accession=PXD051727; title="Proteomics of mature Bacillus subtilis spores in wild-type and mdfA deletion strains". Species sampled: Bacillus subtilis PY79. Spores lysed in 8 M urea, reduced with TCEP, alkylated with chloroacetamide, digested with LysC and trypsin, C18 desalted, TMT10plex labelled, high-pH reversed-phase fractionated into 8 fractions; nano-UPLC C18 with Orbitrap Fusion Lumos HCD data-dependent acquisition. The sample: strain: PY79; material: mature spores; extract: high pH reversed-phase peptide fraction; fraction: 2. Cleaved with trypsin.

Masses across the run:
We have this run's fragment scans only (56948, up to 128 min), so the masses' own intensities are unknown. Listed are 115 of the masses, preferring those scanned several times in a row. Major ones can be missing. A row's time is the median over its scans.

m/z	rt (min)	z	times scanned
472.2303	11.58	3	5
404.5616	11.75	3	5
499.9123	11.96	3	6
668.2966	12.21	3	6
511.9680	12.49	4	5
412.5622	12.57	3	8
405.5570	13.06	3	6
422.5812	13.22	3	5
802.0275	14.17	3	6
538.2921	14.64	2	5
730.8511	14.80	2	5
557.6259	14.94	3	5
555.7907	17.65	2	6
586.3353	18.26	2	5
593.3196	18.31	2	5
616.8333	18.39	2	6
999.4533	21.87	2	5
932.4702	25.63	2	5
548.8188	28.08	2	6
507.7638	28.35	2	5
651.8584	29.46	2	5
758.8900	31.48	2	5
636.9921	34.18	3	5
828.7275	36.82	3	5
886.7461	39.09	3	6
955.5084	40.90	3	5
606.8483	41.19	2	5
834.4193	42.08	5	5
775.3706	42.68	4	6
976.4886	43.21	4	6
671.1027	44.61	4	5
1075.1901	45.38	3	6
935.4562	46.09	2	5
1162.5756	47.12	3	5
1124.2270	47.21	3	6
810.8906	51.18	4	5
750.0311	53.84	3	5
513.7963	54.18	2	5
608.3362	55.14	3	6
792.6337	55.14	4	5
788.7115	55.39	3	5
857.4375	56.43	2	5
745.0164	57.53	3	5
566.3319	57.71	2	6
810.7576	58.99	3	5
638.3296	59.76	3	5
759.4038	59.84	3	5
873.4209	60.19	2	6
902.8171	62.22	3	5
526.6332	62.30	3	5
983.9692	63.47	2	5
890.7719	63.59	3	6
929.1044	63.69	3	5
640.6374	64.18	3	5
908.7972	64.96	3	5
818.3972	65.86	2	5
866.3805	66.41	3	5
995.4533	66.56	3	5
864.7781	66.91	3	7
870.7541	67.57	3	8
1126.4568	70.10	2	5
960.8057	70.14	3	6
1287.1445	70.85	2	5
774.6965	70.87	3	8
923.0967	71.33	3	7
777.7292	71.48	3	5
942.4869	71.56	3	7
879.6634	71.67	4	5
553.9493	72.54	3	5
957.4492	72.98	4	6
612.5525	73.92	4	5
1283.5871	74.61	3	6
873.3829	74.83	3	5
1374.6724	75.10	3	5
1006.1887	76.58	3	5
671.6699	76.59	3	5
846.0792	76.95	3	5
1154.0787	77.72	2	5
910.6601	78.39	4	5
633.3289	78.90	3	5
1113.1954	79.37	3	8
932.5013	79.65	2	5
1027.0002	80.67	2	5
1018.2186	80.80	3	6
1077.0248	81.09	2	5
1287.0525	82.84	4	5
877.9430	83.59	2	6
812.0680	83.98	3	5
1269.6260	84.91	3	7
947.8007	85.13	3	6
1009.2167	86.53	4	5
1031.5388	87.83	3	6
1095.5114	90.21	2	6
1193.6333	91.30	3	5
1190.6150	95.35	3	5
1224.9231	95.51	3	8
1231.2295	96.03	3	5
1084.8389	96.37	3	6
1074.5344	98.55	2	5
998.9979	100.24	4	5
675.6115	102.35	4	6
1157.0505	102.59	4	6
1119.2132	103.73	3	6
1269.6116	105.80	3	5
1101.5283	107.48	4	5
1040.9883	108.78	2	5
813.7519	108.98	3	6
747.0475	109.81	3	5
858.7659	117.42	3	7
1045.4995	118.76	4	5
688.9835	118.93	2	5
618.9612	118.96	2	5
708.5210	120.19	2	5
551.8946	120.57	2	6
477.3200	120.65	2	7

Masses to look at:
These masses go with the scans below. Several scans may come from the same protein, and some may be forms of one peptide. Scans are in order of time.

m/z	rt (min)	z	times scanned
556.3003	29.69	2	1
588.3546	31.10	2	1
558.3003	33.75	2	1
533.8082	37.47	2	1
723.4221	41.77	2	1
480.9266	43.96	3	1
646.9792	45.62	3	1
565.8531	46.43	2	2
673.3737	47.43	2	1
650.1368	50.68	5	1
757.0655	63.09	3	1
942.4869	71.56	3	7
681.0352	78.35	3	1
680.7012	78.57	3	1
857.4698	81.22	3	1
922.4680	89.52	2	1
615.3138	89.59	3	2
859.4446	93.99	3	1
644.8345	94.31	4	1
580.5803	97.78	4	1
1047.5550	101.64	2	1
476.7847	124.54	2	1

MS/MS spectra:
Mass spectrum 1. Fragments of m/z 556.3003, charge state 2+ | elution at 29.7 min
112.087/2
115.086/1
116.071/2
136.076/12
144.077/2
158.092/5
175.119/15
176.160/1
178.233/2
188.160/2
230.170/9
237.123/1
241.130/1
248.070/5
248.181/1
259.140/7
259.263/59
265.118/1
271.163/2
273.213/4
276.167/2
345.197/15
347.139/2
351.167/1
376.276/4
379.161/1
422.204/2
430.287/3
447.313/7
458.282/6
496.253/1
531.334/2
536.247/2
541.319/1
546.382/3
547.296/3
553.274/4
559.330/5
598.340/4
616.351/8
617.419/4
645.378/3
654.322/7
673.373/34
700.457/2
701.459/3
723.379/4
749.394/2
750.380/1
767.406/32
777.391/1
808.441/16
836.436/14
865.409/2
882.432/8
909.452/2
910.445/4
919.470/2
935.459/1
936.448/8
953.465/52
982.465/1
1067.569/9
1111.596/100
Peaks accounted for:
175.12,y1
276.17,y2
496.25,y4
553.27,y5
654.32,y6
767.41,y7
345.20,b1
458.28,b2
559.33,b3
616.35,b4
673.37,b5
836.44,b6
158.09,y1-NH3
259.14,y2-NH3
422.20,y3-NH3
536.25,y5-NH3
749.39,y7-H2O
750.38,y7-NH3
541.32,b3-H2O
598.34,b4-H2O
919.47,b7-H2O
430.29,a2
531.33,a3
645.38,a5
808.44,a6
547.30,p-H2O++
1111.60,p
379.16,int(TGGY)
112.09,imm. R-NH3
136.08,imm. Y
230.17,whole tag
Best hit: (tmt)-DLTGGYTR
Match confidence: near certain
Other possibilities: nothing close
From: ABC-type transporter ATP-binding protein EcsA (ecsA, P55339)

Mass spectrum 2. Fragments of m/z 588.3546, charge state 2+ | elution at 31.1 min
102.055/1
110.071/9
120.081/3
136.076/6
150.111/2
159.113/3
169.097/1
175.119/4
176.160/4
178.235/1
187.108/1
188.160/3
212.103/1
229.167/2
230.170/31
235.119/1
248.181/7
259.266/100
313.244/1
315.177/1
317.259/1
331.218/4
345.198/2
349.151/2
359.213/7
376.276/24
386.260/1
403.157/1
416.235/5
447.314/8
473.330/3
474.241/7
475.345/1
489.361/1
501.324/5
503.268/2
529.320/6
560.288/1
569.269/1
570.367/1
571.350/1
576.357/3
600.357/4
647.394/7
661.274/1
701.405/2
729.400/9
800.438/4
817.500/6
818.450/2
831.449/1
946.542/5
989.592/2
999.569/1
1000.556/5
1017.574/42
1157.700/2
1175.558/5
Peaks accounted for:
376.28,y1
447.31,y2
576.36,y3
647.39,y4
817.50,y6
359.21,b1
416.24,b2
529.32,b3
600.36,b4
729.40,b5
800.44,b6
331.22,a1
501.32,a3
701.41,a5
102.06,imm. E
230.17,whole tag
Best hit: (tmt)-EGIAEAK(tmt)
Match confidence: near certain
Other possibilities: nothing close
From: UDP-N-acetylmuramoyl-tripeptide--D-alanyl-D-alanine ligase (murF, P96613)

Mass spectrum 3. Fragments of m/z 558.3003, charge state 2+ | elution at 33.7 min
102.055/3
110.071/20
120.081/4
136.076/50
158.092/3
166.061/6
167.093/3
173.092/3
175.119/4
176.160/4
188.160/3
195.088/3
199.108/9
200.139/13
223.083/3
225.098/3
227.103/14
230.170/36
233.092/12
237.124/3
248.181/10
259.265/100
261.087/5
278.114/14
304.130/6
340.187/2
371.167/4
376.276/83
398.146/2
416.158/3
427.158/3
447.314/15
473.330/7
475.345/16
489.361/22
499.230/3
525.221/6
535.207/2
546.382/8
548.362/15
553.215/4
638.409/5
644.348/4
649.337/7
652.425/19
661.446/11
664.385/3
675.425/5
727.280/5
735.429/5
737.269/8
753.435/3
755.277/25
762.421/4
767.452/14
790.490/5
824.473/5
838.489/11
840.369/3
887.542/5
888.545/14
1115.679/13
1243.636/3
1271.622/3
Peaks accounted for:
376.28,y1
489.36,y2
652.43,y3
767.45,y4
838.49,y5
278.11,b2
261.09,b2-NH3
136.08,imm. Y
230.17,whole tag
Best hit: YNADYIK(tmt)
Match confidence: near certain
Other possibilities: nothing close
From: Putative NAD(P)H nitroreductase YfkO (yfkO, O34475)

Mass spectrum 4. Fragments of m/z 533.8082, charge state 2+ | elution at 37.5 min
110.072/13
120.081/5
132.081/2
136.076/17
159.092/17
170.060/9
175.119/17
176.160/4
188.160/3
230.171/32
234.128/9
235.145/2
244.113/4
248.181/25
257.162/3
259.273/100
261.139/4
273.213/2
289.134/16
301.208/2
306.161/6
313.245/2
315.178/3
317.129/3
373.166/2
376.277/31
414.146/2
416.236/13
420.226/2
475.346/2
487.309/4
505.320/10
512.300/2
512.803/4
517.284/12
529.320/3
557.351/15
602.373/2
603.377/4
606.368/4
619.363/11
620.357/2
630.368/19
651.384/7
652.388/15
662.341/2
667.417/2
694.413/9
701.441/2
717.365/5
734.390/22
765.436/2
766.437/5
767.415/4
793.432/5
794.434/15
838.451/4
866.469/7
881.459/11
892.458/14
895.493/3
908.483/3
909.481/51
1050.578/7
Peaks accounted for:
175.12,y1
651.38,y5
301.21,b1
416.24,b2
517.28,b3
630.37,b4
793.43,b5
257.16,y2-NH3
420.23,y3-NH3
273.21,a1
602.37,a4
765.44,a5
136.08,imm. Y
230.17,whole tag
Best hit: (tmt)-ADTLYVR
Match confidence: near certain
Other possibilities: nothing close
From: Uncharacterized protein YabN (yabN, P37556)

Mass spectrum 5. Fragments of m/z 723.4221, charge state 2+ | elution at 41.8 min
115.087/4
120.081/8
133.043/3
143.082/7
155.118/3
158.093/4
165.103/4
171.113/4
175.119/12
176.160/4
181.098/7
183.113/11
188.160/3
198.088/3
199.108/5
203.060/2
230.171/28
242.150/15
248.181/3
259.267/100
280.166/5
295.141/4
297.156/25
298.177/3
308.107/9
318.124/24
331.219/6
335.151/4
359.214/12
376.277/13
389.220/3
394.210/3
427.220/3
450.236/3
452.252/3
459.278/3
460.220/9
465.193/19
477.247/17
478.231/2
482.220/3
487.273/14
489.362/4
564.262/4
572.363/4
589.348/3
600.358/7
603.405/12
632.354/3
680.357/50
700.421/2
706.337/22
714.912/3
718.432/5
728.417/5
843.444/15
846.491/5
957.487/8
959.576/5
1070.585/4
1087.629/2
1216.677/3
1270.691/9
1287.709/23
Peaks accounted for:
376.28,y1
489.36,y2
603.41,y3
718.43,y4
846.49,y5
959.58,y6
1087.63,y7
359.21,b1
487.27,b2
600.36,b3
728.42,b4
843.44,b5
957.49,b6
700.42,y4-H2O
331.22,a1
459.28,a2
572.36,a3
714.91,p-NH3++
230.17,whole tag
Best hit: (tmt)-EQLQDNLK(tmt)
Match confidence: near certain
Other possibilities: nothing close
From: Uncharacterized oxidoreductase YccK (yccK, P46905)

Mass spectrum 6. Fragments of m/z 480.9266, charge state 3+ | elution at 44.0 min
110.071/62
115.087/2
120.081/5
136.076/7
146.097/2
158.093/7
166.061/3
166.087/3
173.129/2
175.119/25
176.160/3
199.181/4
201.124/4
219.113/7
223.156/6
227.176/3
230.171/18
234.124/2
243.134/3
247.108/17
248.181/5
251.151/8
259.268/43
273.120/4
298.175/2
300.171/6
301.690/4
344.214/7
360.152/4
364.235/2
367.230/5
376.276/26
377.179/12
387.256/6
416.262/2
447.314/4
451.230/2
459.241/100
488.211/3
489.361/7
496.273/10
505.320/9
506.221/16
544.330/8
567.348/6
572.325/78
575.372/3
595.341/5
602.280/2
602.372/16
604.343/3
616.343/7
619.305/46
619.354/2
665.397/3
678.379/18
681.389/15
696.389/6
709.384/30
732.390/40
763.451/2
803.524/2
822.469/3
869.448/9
Peaks accounted for:
175.12,y1
377.18,y3
506.22,y4
619.31,y5
732.39,y6
869.45,y7
344.21,b1
459.24,b2
572.33,b3
709.38,b4
822.47,b5
158.09,y1-NH3
273.12,y2-NH3
360.15,y3-NH3
488.21,y4-H2O
602.28,y5-NH3
544.33,a3
681.39,a4
199.18,int(LL-CO)
223.16,int(LH-CO)
227.18,int(LL)
243.13,int(LE)
251.15,int(LH)
364.24,int(LHL)
110.07,imm. H
230.17,whole tag
Best hit: (tmt)-NDLHLLESDR
Match confidence: near certain
Other possibilities: nothing close
From: Putative NAD(P)H nitroreductase YfkO (yfkO, O34475)

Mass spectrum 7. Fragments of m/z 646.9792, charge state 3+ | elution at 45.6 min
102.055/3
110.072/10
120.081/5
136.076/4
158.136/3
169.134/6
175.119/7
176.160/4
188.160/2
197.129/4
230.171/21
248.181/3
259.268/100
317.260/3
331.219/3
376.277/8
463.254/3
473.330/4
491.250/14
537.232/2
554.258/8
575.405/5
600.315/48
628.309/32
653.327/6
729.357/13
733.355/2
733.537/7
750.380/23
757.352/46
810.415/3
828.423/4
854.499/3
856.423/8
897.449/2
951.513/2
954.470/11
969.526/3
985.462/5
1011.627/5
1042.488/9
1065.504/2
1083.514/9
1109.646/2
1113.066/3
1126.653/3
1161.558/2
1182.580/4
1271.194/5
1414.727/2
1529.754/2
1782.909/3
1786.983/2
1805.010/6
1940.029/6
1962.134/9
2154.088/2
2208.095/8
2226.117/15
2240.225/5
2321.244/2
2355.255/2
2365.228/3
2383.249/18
Peaks accounted for:
175.12,y1
554.26,y4
653.33,y5
750.38,y6
897.45,y7
954.47,y8
1083.51,y9
1182.58,y10
331.22,b1
491.25,b2
628.31,b3
757.35,b4
856.42,b5
985.46,b6
1042.49,b7
537.23,y4-NH3
733.36,y6-NH3
1065.50,y9-H2O
463.25,a2
600.32,a3
729.36,a4
828.42,a5
169.13,int(PV-CO)
197.13,int(PV)
102.06,imm. E
110.07,imm. H
120.08,imm. F
136.08,imm. Y
230.17,whole tag
Best hit: (tmt)-TC(cam)HEVEGFPVYSER
Match confidence: near certain
Other possibilities: nothing close
From: Uncharacterized protein YrrD (yrrD, O34402)

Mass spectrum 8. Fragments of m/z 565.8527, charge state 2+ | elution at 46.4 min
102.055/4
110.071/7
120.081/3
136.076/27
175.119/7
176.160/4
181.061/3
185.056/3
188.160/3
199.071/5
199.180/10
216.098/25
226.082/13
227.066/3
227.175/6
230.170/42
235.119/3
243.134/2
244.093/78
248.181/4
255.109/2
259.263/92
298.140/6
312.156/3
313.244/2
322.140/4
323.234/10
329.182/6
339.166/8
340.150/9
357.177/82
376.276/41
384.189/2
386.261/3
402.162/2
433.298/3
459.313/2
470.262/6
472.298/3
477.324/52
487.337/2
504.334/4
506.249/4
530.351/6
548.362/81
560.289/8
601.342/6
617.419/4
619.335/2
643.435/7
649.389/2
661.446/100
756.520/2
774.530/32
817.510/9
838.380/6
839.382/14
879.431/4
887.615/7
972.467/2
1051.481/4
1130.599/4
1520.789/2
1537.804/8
Peaks accounted for:
376.28,y1
477.32,y2
548.36,y3
661.45,y4
774.53,y5
887.62,y6
244.09,b2
357.18,b3
470.26,b4
459.31,y2-H2O
530.35,y3-H2O
643.44,y4-H2O
756.52,y5-H2O
226.08,b2-H2O
227.07,b2-NH3
339.17,b3-H2O
340.15,b3-NH3
216.10,a2
329.18,a3
199.18,int(LI-CO)
227.18,int(LI)
243.13,int(EL)
102.06,imm. E
230.17,whole tag
Best hit: NELIIATK(tmt)
Match confidence: near certain
Other possibilities: nothing close
From: Uncharacterized oxidoreductase YccK (yccK, P46905)

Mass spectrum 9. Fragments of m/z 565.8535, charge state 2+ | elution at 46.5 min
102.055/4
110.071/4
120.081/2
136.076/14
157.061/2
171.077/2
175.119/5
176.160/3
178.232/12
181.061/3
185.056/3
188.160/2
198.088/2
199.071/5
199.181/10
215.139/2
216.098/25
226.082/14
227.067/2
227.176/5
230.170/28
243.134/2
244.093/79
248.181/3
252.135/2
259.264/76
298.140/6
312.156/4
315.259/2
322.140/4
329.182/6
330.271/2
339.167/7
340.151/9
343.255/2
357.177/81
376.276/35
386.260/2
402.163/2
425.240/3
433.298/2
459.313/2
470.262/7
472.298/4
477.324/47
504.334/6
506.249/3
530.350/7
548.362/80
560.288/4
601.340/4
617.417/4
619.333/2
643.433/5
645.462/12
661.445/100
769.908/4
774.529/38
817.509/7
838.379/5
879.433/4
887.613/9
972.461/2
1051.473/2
Same precursor as scan 8 and at about the same time. The peaks in common include that scan's b3, b4, y1, y2, y3, y4, y5 and y6.
Peaks accounted for:
376.28,y1
477.32,y2
548.36,y3
661.45,y4
774.53,y5
887.61,y6
244.09,b2
357.18,b3
470.26,b4
459.31,y2-H2O
530.35,y3-H2O
643.43,y4-H2O
226.08,b2-H2O
227.07,b2-NH3
339.17,b3-H2O
340.15,b3-NH3
216.10,a2
329.18,a3
199.18,int(LI-CO)
215.14,int(EL-CO)
227.18,int(LI)
243.13,int(EL)
102.06,imm. E
230.17,whole tag
Best hit: NELIIATK(tmt)
Match confidence: near certain
Other possibilities: nothing close
From: Uncharacterized oxidoreductase YccK (yccK, P46905)

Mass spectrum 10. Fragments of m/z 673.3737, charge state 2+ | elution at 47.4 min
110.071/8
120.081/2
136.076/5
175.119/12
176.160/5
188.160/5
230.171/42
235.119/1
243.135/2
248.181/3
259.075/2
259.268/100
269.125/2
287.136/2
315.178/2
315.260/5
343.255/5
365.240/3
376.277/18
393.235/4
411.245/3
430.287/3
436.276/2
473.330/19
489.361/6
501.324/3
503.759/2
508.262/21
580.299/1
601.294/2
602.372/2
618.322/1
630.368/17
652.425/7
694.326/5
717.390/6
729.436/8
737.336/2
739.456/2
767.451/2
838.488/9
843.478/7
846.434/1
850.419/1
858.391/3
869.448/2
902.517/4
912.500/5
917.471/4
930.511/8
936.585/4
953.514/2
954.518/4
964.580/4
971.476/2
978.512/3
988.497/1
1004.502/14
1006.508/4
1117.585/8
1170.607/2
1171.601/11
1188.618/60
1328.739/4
Relative to scan 3, this peptide measures about 230.15 Da heavier. Shared peaks include scan 3's y1, y2, y3, y4 and y5. Shifted by that mass: scan 3's b2 to 508.26.
Peaks accounted for:
376.28,y1
489.36,y2
652.43,y3
767.45,y4
838.49,y5
953.51,y6
393.24,b1
508.26,b2
694.33,b4
365.24,a1
136.08,imm. Y
230.17,whole tag
Best hit: (tmt)-YN(deam)ADYIK(tmt)
Match confidence: near certain
Other possibilities: nothing close
From: Putative NAD(P)H nitroreductase YfkO (yfkO, O34475)

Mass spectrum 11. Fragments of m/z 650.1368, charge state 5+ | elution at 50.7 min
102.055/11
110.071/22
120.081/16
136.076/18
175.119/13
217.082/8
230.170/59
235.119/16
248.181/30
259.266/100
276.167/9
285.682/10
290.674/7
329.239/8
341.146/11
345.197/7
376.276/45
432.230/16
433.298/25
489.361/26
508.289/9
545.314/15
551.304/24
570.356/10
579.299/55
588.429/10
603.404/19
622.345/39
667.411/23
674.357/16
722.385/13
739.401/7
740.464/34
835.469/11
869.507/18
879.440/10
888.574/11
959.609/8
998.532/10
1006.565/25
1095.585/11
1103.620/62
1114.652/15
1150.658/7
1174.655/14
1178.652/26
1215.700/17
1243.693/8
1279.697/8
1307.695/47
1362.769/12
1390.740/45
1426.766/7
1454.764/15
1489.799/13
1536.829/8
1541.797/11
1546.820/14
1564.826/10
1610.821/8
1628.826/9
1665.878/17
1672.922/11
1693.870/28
Peaks accounted for:
376.28,y1
489.36,y2
603.40,y3
740.46,y4
869.51,y5
1006.57,y6
1103.62,y7
1174.66,y8
1390.74,y10
1489.80,y11
329.24,b1
545.31,b3
674.36,b4
1178.65,b6
1307.70,b7
1454.76,b8
1541.80,b9
1628.83,b10
879.44,b11++
1114.65,b6-CH4SO
1243.69,b7-CH4SO
1564.83,b10-CH4SO
1610.82,b10-H2O
1693.87,b11-CH4SO
1150.66,a6
1279.70,a7
1426.77,a8
217.08,int(SE)
235.12,int(PH)
102.06,imm. E
110.07,imm. H
120.08,imm. F
230.17,whole tag
Best hit: (tmt)-VSEEM(ox)K(tmt)EFSSEVSEAPHEHNLK(tmt)
Match confidence: near certain
Other possibilities: nothing close
From: Uncharacterized protein YabN (yabN, P37556)

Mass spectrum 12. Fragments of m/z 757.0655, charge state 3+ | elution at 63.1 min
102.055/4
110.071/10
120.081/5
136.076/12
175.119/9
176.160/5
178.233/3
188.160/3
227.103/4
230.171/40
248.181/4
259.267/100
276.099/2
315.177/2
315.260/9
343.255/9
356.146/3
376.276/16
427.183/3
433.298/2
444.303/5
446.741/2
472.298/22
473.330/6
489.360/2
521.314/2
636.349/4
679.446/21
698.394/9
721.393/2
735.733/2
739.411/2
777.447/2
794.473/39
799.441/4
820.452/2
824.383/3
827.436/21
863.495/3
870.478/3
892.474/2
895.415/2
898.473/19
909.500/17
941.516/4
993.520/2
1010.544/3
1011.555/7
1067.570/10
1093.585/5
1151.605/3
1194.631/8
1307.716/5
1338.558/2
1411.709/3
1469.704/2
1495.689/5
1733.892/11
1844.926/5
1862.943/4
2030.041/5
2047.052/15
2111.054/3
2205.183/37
Peaks accounted for:
175.12,y1
679.45,y3
794.47,y4
909.50,y5
1010.54,y6
343.26,b1
472.30,b2
698.39,b4
827.44,b5
898.47,b6
1011.56,b7
777.45,y4-NH3
892.47,y5-NH3
446.74,y5-NH3++
993.52,y6-NH3
1093.59,y7-CH4SO
1194.63,y8-CH4SO
1307.72,y9-CH4SO
1733.89,y13-CH4SO
1862.94,y14-CH4SO
1411.71,b11-CH4SO
315.26,a1
444.30,a2
799.44,a5
870.48,a6
735.73,p-CH4SO+++
356.15,int(EPE)
427.18,int(PEEA)
102.06,imm. E
120.08,imm. F
230.17,whole tag
Best hit: (tmt)-IEPEEALTM(ox)TN(deam)DK(tmt)FR
Match confidence: near certain
Other possibilities: nothing close
From: Uncharacterized protein YabN (yabN, P37556)

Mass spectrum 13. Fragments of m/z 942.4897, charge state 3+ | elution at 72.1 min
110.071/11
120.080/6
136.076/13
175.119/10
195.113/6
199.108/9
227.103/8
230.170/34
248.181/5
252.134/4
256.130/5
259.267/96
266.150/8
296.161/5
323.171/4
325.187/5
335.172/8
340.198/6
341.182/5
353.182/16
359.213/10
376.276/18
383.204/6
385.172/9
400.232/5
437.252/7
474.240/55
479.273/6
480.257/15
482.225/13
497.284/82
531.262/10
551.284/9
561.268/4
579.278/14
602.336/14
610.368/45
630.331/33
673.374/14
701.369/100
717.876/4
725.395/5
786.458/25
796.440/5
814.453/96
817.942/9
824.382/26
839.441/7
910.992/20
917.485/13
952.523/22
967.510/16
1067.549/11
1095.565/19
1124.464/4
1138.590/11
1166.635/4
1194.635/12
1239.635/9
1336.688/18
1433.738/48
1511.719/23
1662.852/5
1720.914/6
Peaks accounted for:
175.12,y1
400.23,y4
497.28,y5
610.37,y6
725.40,y7
839.44,y8
952.52,y9
1067.55,y10
1138.59,y11
1239.64,y12
1336.69,y13
1433.74,y14
359.21,b1
474.24,b2
531.26,b3
630.33,b4
701.37,b5
814.45,b6
1166.64,b10
383.20,y4-NH3
480.26,y5-NH3
796.44,b6-H2O
602.34,a4
673.37,a5
786.46,a6
195.11,int(PP)
199.11,int(PT)
227.10,int(PE)
252.13,int(PPG)
256.13,int(PAS)
266.15,int(PPA)
296.16,int(PPT)
323.17,int(PPGA)
353.18,int(PPAS)
385.17,int(ASPE)
482.23,int(PASPE)
579.28,int(PPASPE)
230.17,whole tag
Best hit: (tmt)-EN(deam)GVALPPASPEPPTADLNDIPPGAR
Match confidence: near certain
Other possibilities: nothing close
From: Uncharacterized protein YvdQ (yvdQ, O06998)

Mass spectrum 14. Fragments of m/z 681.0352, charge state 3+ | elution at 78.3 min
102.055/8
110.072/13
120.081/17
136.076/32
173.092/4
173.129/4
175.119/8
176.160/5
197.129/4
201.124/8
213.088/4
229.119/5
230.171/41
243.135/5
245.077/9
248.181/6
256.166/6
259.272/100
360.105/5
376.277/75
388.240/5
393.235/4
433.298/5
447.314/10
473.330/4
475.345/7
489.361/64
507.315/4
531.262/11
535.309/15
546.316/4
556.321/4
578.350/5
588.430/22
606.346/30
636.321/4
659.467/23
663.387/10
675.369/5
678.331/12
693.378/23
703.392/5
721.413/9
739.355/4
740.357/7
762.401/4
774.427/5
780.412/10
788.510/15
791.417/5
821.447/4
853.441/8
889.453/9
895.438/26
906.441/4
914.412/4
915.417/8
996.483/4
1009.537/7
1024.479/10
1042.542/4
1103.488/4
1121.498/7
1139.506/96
Peaks accounted for:
376.28,y1
489.36,y2
588.43,y3
659.47,y4
788.51,y5
388.24,b2
535.31,b3
606.35,b4
693.38,b5
780.41,b6
895.44,b7
1024.48,b8
1139.51,b9
675.37,b5-H2O
762.40,b6-H2O
1121.50,b9-H2O
507.32,a3
578.35,a4
996.48,a8
201.12,int(DI-CO)
229.12,int(DI)
243.14,int(IE)
245.08,int(DE)
360.11,int(DED)
102.06,imm. E
120.08,imm. F
230.17,whole tag
Best hit: (tmt)-GTFASSDEDIEAVLK(tmt) selected as M+1
Match confidence: near certain
Other possibilities: nothing close
From: Carbamoyl phosphate synthase pyrimidine-specific small chain (pyrAA, P25993)

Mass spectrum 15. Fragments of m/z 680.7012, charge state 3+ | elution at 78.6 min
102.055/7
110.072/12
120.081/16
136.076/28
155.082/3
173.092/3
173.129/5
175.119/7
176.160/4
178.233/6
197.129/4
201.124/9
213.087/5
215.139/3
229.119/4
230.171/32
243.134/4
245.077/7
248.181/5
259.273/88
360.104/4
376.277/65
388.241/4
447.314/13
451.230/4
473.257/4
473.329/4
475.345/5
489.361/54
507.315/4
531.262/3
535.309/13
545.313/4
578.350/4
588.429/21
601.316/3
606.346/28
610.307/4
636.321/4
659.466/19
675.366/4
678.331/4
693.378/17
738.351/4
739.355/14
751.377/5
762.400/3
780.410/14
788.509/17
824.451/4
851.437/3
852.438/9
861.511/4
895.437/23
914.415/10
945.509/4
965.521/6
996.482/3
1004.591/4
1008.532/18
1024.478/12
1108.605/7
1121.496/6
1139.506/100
Peaks accounted for:
376.28,y1
489.36,y2
588.43,y3
659.47,y4
788.51,y5
388.24,b2
535.31,b3
606.35,b4
693.38,b5
780.41,b6
895.44,b7
1024.48,b8
1139.51,b9
675.37,b5-H2O
762.40,b6-H2O
1121.50,b9-H2O
507.32,a3
578.35,a4
996.48,a8
201.12,int(DI-CO)
215.14,int(IE-CO)
229.12,int(DI)
243.13,int(IE)
245.08,int(DE)
360.10,int(DED)
102.06,imm. E
120.08,imm. F
230.17,whole tag
Best hit: (tmt)-GTFASSDEDIEAVLK(tmt)
Match confidence: near certain
Other possibilities: nothing close
From: Carbamoyl phosphate synthase pyrimidine-specific small chain (pyrAA, P25993)

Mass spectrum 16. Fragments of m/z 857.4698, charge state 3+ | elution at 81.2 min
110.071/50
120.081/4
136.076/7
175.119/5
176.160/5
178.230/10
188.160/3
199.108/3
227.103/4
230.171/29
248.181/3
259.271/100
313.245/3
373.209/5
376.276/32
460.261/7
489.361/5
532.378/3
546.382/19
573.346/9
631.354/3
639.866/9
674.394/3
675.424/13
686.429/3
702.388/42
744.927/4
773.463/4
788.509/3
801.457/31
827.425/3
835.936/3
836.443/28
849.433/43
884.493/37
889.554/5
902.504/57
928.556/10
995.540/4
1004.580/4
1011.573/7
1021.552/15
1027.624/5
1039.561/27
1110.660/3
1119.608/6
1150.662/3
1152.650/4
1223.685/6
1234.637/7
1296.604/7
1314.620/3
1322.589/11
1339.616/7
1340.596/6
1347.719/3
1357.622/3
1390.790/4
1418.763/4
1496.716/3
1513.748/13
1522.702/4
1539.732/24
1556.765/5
Peaks accounted for:
376.28,y1
489.36,y2
546.38,y3
675.42,y4
788.51,y5
889.55,y6
1004.58,y7
1119.61,y8
1234.64,y9
1347.72,y10
1418.76,y11
460.26,b2
573.35,b3
702.39,b4
801.46,b5
902.50,b6
1039.56,b7
1152.65,b8
1223.69,b9
884.49,b6-H2O
1021.55,b7-H2O
674.39,a4
773.46,a5
1011.57,a7
110.07,imm. H
230.17,whole tag
Best hit: (tmt)-TELEVTHIAIN(deam)DDTIEGLK(tmt)
Match confidence: near certain
Other possibilities: nothing close
From: Carbamoyl phosphate synthase pyrimidine-specific small chain (pyrAA, P25993)

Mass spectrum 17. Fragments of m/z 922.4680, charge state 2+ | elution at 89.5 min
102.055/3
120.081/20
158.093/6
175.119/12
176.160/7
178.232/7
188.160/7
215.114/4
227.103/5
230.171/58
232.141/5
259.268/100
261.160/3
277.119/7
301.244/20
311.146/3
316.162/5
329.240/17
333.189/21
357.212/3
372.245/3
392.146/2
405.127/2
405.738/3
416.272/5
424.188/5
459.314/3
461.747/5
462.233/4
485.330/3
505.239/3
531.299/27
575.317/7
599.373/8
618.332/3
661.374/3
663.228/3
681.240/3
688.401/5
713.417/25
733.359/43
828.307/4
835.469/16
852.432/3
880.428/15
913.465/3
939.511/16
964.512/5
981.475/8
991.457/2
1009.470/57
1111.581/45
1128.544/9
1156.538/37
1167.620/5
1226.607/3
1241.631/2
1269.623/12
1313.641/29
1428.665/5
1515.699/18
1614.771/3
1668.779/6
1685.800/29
Peaks accounted for:
175.12,y1
232.14,y2
333.19,y3
462.23,y4
575.32,y5
688.40,y6
835.47,y7
964.51,y8
1111.58,y9
1226.61,y10
1313.64,y11
1428.67,y12
1515.70,y13
329.24,b1
416.27,b2
531.30,b3
618.33,b4
733.36,b5
880.43,b6
1009.47,b7
1156.54,b8
1269.62,b9
158.09,y1-NH3
215.11,y2-NH3
316.16,y3-NH3
991.46,b7-H2O
301.24,a1
852.43,a6
981.48,a7
1128.54,a8
1241.63,a9
913.47,p-H2O++
261.16,int(FI)
277.12,int(FE)
392.15,int(DFE)
405.13,int(SDSD)
424.19,int(FEF)
102.06,imm. E
120.08,imm. F
230.17,whole tag
Best hit: (tmt)-VSDSDFEFILETGR
Match confidence: near certain
Other possibilities: nothing close
From: Putative NAD(P)H nitroreductase YfkO (yfkO, O34475)

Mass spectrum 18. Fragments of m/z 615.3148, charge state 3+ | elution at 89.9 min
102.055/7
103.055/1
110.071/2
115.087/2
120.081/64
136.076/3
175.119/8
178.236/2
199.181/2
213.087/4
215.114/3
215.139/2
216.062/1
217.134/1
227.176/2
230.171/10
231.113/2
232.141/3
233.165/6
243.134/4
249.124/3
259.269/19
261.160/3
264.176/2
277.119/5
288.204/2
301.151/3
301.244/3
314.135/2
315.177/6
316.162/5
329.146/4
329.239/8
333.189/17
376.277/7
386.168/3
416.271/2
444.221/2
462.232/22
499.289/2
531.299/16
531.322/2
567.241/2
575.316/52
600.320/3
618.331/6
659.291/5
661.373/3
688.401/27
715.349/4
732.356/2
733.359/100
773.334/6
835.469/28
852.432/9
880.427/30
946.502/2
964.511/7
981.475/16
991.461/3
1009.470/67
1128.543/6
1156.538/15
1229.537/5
Same neutral mass as scan 17, in a different charge state and at about the same time. Recurring here: scan 17's y1, y2, y3, y4, y5, y6, y7 and y8.
Peaks accounted for:
175.12,y1
232.14,y2
333.19,y3
462.23,y4
575.32,y5
688.40,y6
835.47,y7
964.51,y8
329.24,b1
416.27,b2
531.30,b3
618.33,b4
733.36,b5
880.43,b6
1009.47,b7
1156.54,b8
215.11,y2-NH3
315.18,y3-H2O
316.16,y3-NH3
444.22,y4-H2O
946.50,y8-H2O
600.32,b4-H2O
715.35,b5-H2O
991.46,b7-H2O
301.24,a1
852.43,a6
981.48,a7
1128.54,a8
199.18,int(IL-CO)
215.14,int(LE-CO)
227.18,int(IL)
233.17,int(FI-CO)
243.13,int(LE)
249.12,int(FE-CO)
261.16,int(FI)
277.12,int(FE)
102.06,imm. E
120.08,imm. F
230.17,whole tag
Best hit: (tmt)-VSDSDFEFILETGR
Match confidence: near certain
Other possibilities: nothing close
From: Putative NAD(P)H nitroreductase YfkO (yfkO, O34475)

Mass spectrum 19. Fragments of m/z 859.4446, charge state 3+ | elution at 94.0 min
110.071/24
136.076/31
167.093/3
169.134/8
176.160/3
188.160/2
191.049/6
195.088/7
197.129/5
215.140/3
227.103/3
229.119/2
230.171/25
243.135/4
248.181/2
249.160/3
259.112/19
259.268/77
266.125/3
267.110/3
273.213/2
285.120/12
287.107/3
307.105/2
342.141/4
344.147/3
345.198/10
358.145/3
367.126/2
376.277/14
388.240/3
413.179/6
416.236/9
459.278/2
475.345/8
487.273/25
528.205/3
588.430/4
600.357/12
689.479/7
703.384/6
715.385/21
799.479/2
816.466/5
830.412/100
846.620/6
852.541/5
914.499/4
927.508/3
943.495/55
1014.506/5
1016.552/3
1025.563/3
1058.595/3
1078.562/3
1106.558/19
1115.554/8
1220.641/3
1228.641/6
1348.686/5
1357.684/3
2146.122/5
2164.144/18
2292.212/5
Peaks accounted for:
285.12,y2
342.14,y3
413.18,y4
528.21,y5
1014.51,y7
1115.55,y8
1228.64,y9
1357.68,y10
345.20,b1
416.24,b2
487.27,b3
600.36,b4
715.39,b5
830.41,b6
943.50,b7
1106.56,b8
1348.69,b10
2164.14,b15
2292.21,b17
267.11,y2-H2O
1016.55,b14-NH3++
2146.12,b15-H2O
388.24,a2
459.28,a3
1078.56,a8
167.09,int(GH-CO)
195.09,int(GH)
197.13,int(LT-H2O)
215.14,int(LT)
229.12,int(LD)
243.14,int(LE)
266.13,int(AGH)
344.15,int(LDD)
703.38,int(TK(tmt)ED)
110.07,imm. H
136.08,imm. Y
230.17,whole tag
Best hit: (tmt)-DAALDDLYLELTK(tmt)EDAGHE
Match confidence: near certain
Other possibilities: nothing close
From: ABC-type transporter ATP-binding protein EcsA (ecsA, P55339)

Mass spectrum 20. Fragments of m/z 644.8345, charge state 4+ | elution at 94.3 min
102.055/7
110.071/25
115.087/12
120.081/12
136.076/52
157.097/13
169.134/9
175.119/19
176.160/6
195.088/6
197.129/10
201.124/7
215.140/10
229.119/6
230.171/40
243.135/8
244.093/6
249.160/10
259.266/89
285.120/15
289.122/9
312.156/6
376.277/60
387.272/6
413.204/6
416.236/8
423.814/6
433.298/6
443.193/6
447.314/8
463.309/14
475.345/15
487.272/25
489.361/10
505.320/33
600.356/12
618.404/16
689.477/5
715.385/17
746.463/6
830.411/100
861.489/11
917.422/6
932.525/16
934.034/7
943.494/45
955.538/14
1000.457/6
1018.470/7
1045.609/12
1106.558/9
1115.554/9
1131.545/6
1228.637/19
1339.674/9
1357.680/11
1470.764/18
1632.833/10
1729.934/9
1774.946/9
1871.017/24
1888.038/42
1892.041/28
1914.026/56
Same neutral mass as scan 19, in a different charge state and at about the same time. Recurring here: scan 19's b5, b6, b7, b8, y2, y8, y9 and y10.
Peaks accounted for:
285.12,y2
1115.55,y8
1228.64,y9
1357.68,y10
1470.76,y11
416.24,b2
487.27,b3
600.36,b4
715.39,b5
830.41,b6
943.49,b7
1106.56,b8
1339.67,y10-H2O
244.09,int(DAG)
102.06,imm. E
110.07,imm. H
136.08,imm. Y
230.17,whole tag
Best hit: (tmt)-DAALDDLYLELTK(tmt)EDAGHE
Match confidence: near certain
Other possibilities: nothing close
From: ABC-type transporter ATP-binding protein EcsA (ecsA, P55339)

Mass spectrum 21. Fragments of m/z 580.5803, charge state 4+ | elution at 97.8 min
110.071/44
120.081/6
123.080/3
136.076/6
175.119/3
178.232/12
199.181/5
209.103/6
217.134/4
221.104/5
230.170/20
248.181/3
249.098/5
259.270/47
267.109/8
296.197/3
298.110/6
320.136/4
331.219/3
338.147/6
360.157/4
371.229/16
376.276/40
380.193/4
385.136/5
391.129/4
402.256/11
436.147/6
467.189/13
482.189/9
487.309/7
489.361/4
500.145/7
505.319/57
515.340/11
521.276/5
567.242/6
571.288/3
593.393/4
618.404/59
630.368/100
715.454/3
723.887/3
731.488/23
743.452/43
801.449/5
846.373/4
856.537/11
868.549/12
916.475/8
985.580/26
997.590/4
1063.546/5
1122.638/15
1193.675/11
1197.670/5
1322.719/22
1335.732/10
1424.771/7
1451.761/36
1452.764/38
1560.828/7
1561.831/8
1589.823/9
Peaks accounted for:
376.28,y1
505.32,y2
618.40,y3
731.49,y4
868.55,y5
997.59,y6
1197.67,y8
331.22,b1
402.26,b2
515.34,b3
630.37,b4
743.45,b5
856.54,b6
985.58,b7
1122.64,b8
1193.68,b9
1322.72,b10
1451.76,b11
487.31,y2-H2O
715.45,a5
209.10,int(HA)
249.10,int(EH-H2O)
267.11,int(EH)
320.14,int(EHA-H2O)
338.15,int(EHA)
380.19,int(IEH)
467.19,int(EHAE)
110.07,imm. H
230.17,whole tag
1452.76,b11 isotope
Best hit: (tmt)-TALDIIEHAEEHLIEK(tmt)
Match confidence: near certain
Other possibilities: nothing close
From: HTH-type transcriptional repressor OpcR (opcR, O34709)

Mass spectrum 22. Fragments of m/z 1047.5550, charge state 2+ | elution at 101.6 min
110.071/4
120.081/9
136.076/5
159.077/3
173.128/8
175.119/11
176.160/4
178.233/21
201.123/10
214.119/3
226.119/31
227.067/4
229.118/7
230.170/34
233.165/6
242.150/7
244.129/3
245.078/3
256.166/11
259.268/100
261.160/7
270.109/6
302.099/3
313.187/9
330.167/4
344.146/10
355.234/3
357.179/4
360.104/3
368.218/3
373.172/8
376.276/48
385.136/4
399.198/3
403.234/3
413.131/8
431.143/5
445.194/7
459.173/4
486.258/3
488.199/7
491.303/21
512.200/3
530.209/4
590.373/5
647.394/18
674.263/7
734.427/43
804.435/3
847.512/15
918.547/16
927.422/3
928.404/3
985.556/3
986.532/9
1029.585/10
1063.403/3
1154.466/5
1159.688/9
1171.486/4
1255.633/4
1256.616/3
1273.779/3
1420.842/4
Peaks accounted for: -
Best hit: unknown

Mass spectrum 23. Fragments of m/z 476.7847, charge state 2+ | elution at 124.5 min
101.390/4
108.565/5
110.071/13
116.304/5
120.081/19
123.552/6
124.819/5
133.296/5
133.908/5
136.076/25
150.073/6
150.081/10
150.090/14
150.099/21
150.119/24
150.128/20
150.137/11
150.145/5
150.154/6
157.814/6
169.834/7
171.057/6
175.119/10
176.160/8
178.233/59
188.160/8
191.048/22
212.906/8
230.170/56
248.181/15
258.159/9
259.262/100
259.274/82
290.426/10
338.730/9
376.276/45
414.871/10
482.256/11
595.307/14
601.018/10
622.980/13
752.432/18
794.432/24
Peaks accounted for: -
Best hit: no peptide assigned

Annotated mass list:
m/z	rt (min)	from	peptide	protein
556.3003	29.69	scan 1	(tmt)-DLTGGYTR	ecsA
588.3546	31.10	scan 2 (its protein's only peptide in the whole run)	(tmt)-EGIAEAK(tmt)	murF (rests on one peptide)
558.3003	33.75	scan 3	YNADYIK(tmt)	yfkO
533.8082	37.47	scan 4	(tmt)-ADTLYVR	yabN
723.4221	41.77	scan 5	(tmt)-EQLQDNLK(tmt)	yccK
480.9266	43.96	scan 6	(tmt)-NDLHLLESDR	yfkO
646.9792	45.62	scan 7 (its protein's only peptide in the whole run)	(tmt)-TC(cam)HEVEGFPVYSER	yrrD (rests on one peptide)
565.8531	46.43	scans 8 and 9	NELIIATK(tmt)	yccK
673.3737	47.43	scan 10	(tmt)-YN(deam)ADYIK(tmt)	yfkO
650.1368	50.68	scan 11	(tmt)-VSEEM(ox)K(tmt)EFSSEVSEAPHEHNLK(tmt)	yabN
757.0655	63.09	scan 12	(tmt)-IEPEEALTM(ox)TN(deam)DK(tmt)FR	yabN
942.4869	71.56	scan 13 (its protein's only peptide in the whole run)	(tmt)-EN(deam)GVALPPASPEPPTADLNDIPPGAR	yvdQ (rests on one peptide)
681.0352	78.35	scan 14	(tmt)-GTFASSDEDIEAVLK(tmt) selected as M+1	pyrAA
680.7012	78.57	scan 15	(tmt)-GTFASSDEDIEAVLK(tmt)	pyrAA
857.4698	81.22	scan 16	(tmt)-TELEVTHIAIN(deam)DDTIEGLK(tmt)	pyrAA
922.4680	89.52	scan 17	(tmt)-VSDSDFEFILETGR	yfkO
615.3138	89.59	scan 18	(tmt)-VSDSDFEFILETGR	yfkO
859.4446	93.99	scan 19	(tmt)-DAALDDLYLELTK(tmt)EDAGHE	ecsA
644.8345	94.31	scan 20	(tmt)-DAALDDLYLELTK(tmt)EDAGHE	ecsA
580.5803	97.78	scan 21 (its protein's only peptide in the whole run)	(tmt)-TALDIIEHAEEHLIEK(tmt)	opcR (rests on one peptide)
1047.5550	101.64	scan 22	no label	-
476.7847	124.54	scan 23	no label	-

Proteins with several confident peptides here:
- Scans 1, 19 and 20: 2 peptides of ABC-type transporter ATP-binding protein EcsA (ecsA, P55339). These scans cover residues 8-15 and 229-247 of its 247 residues.
- Scans 3, 6, 10, 17 and 18: 3 peptides of Putative NAD(P)H nitroreductase YfkO (yfkO, O34475). These scans cover residues 27-40, 95-101 and 128-137 of its 221 residues.
- Scans 4, 11 and 12: 3 peptides of Uncharacterized protein YabN (yabN, P37556). These scans cover residues 29-35, 396-417 and 436-450 of its 489 residues.
- Scans 5, 8 and 9: 2 peptides of Uncharacterized oxidoreductase YccK (yccK, P46905). These scans cover residues 79-86 and 284-291 of its 310 residues.
- Scans 14, 15 and 16: 2 peptides of Carbamoyl phosphate synthase pyrimidine-specific small chain (pyrAA, P25993). These scans cover residues 128-142 and 299-317 of its 364 residues.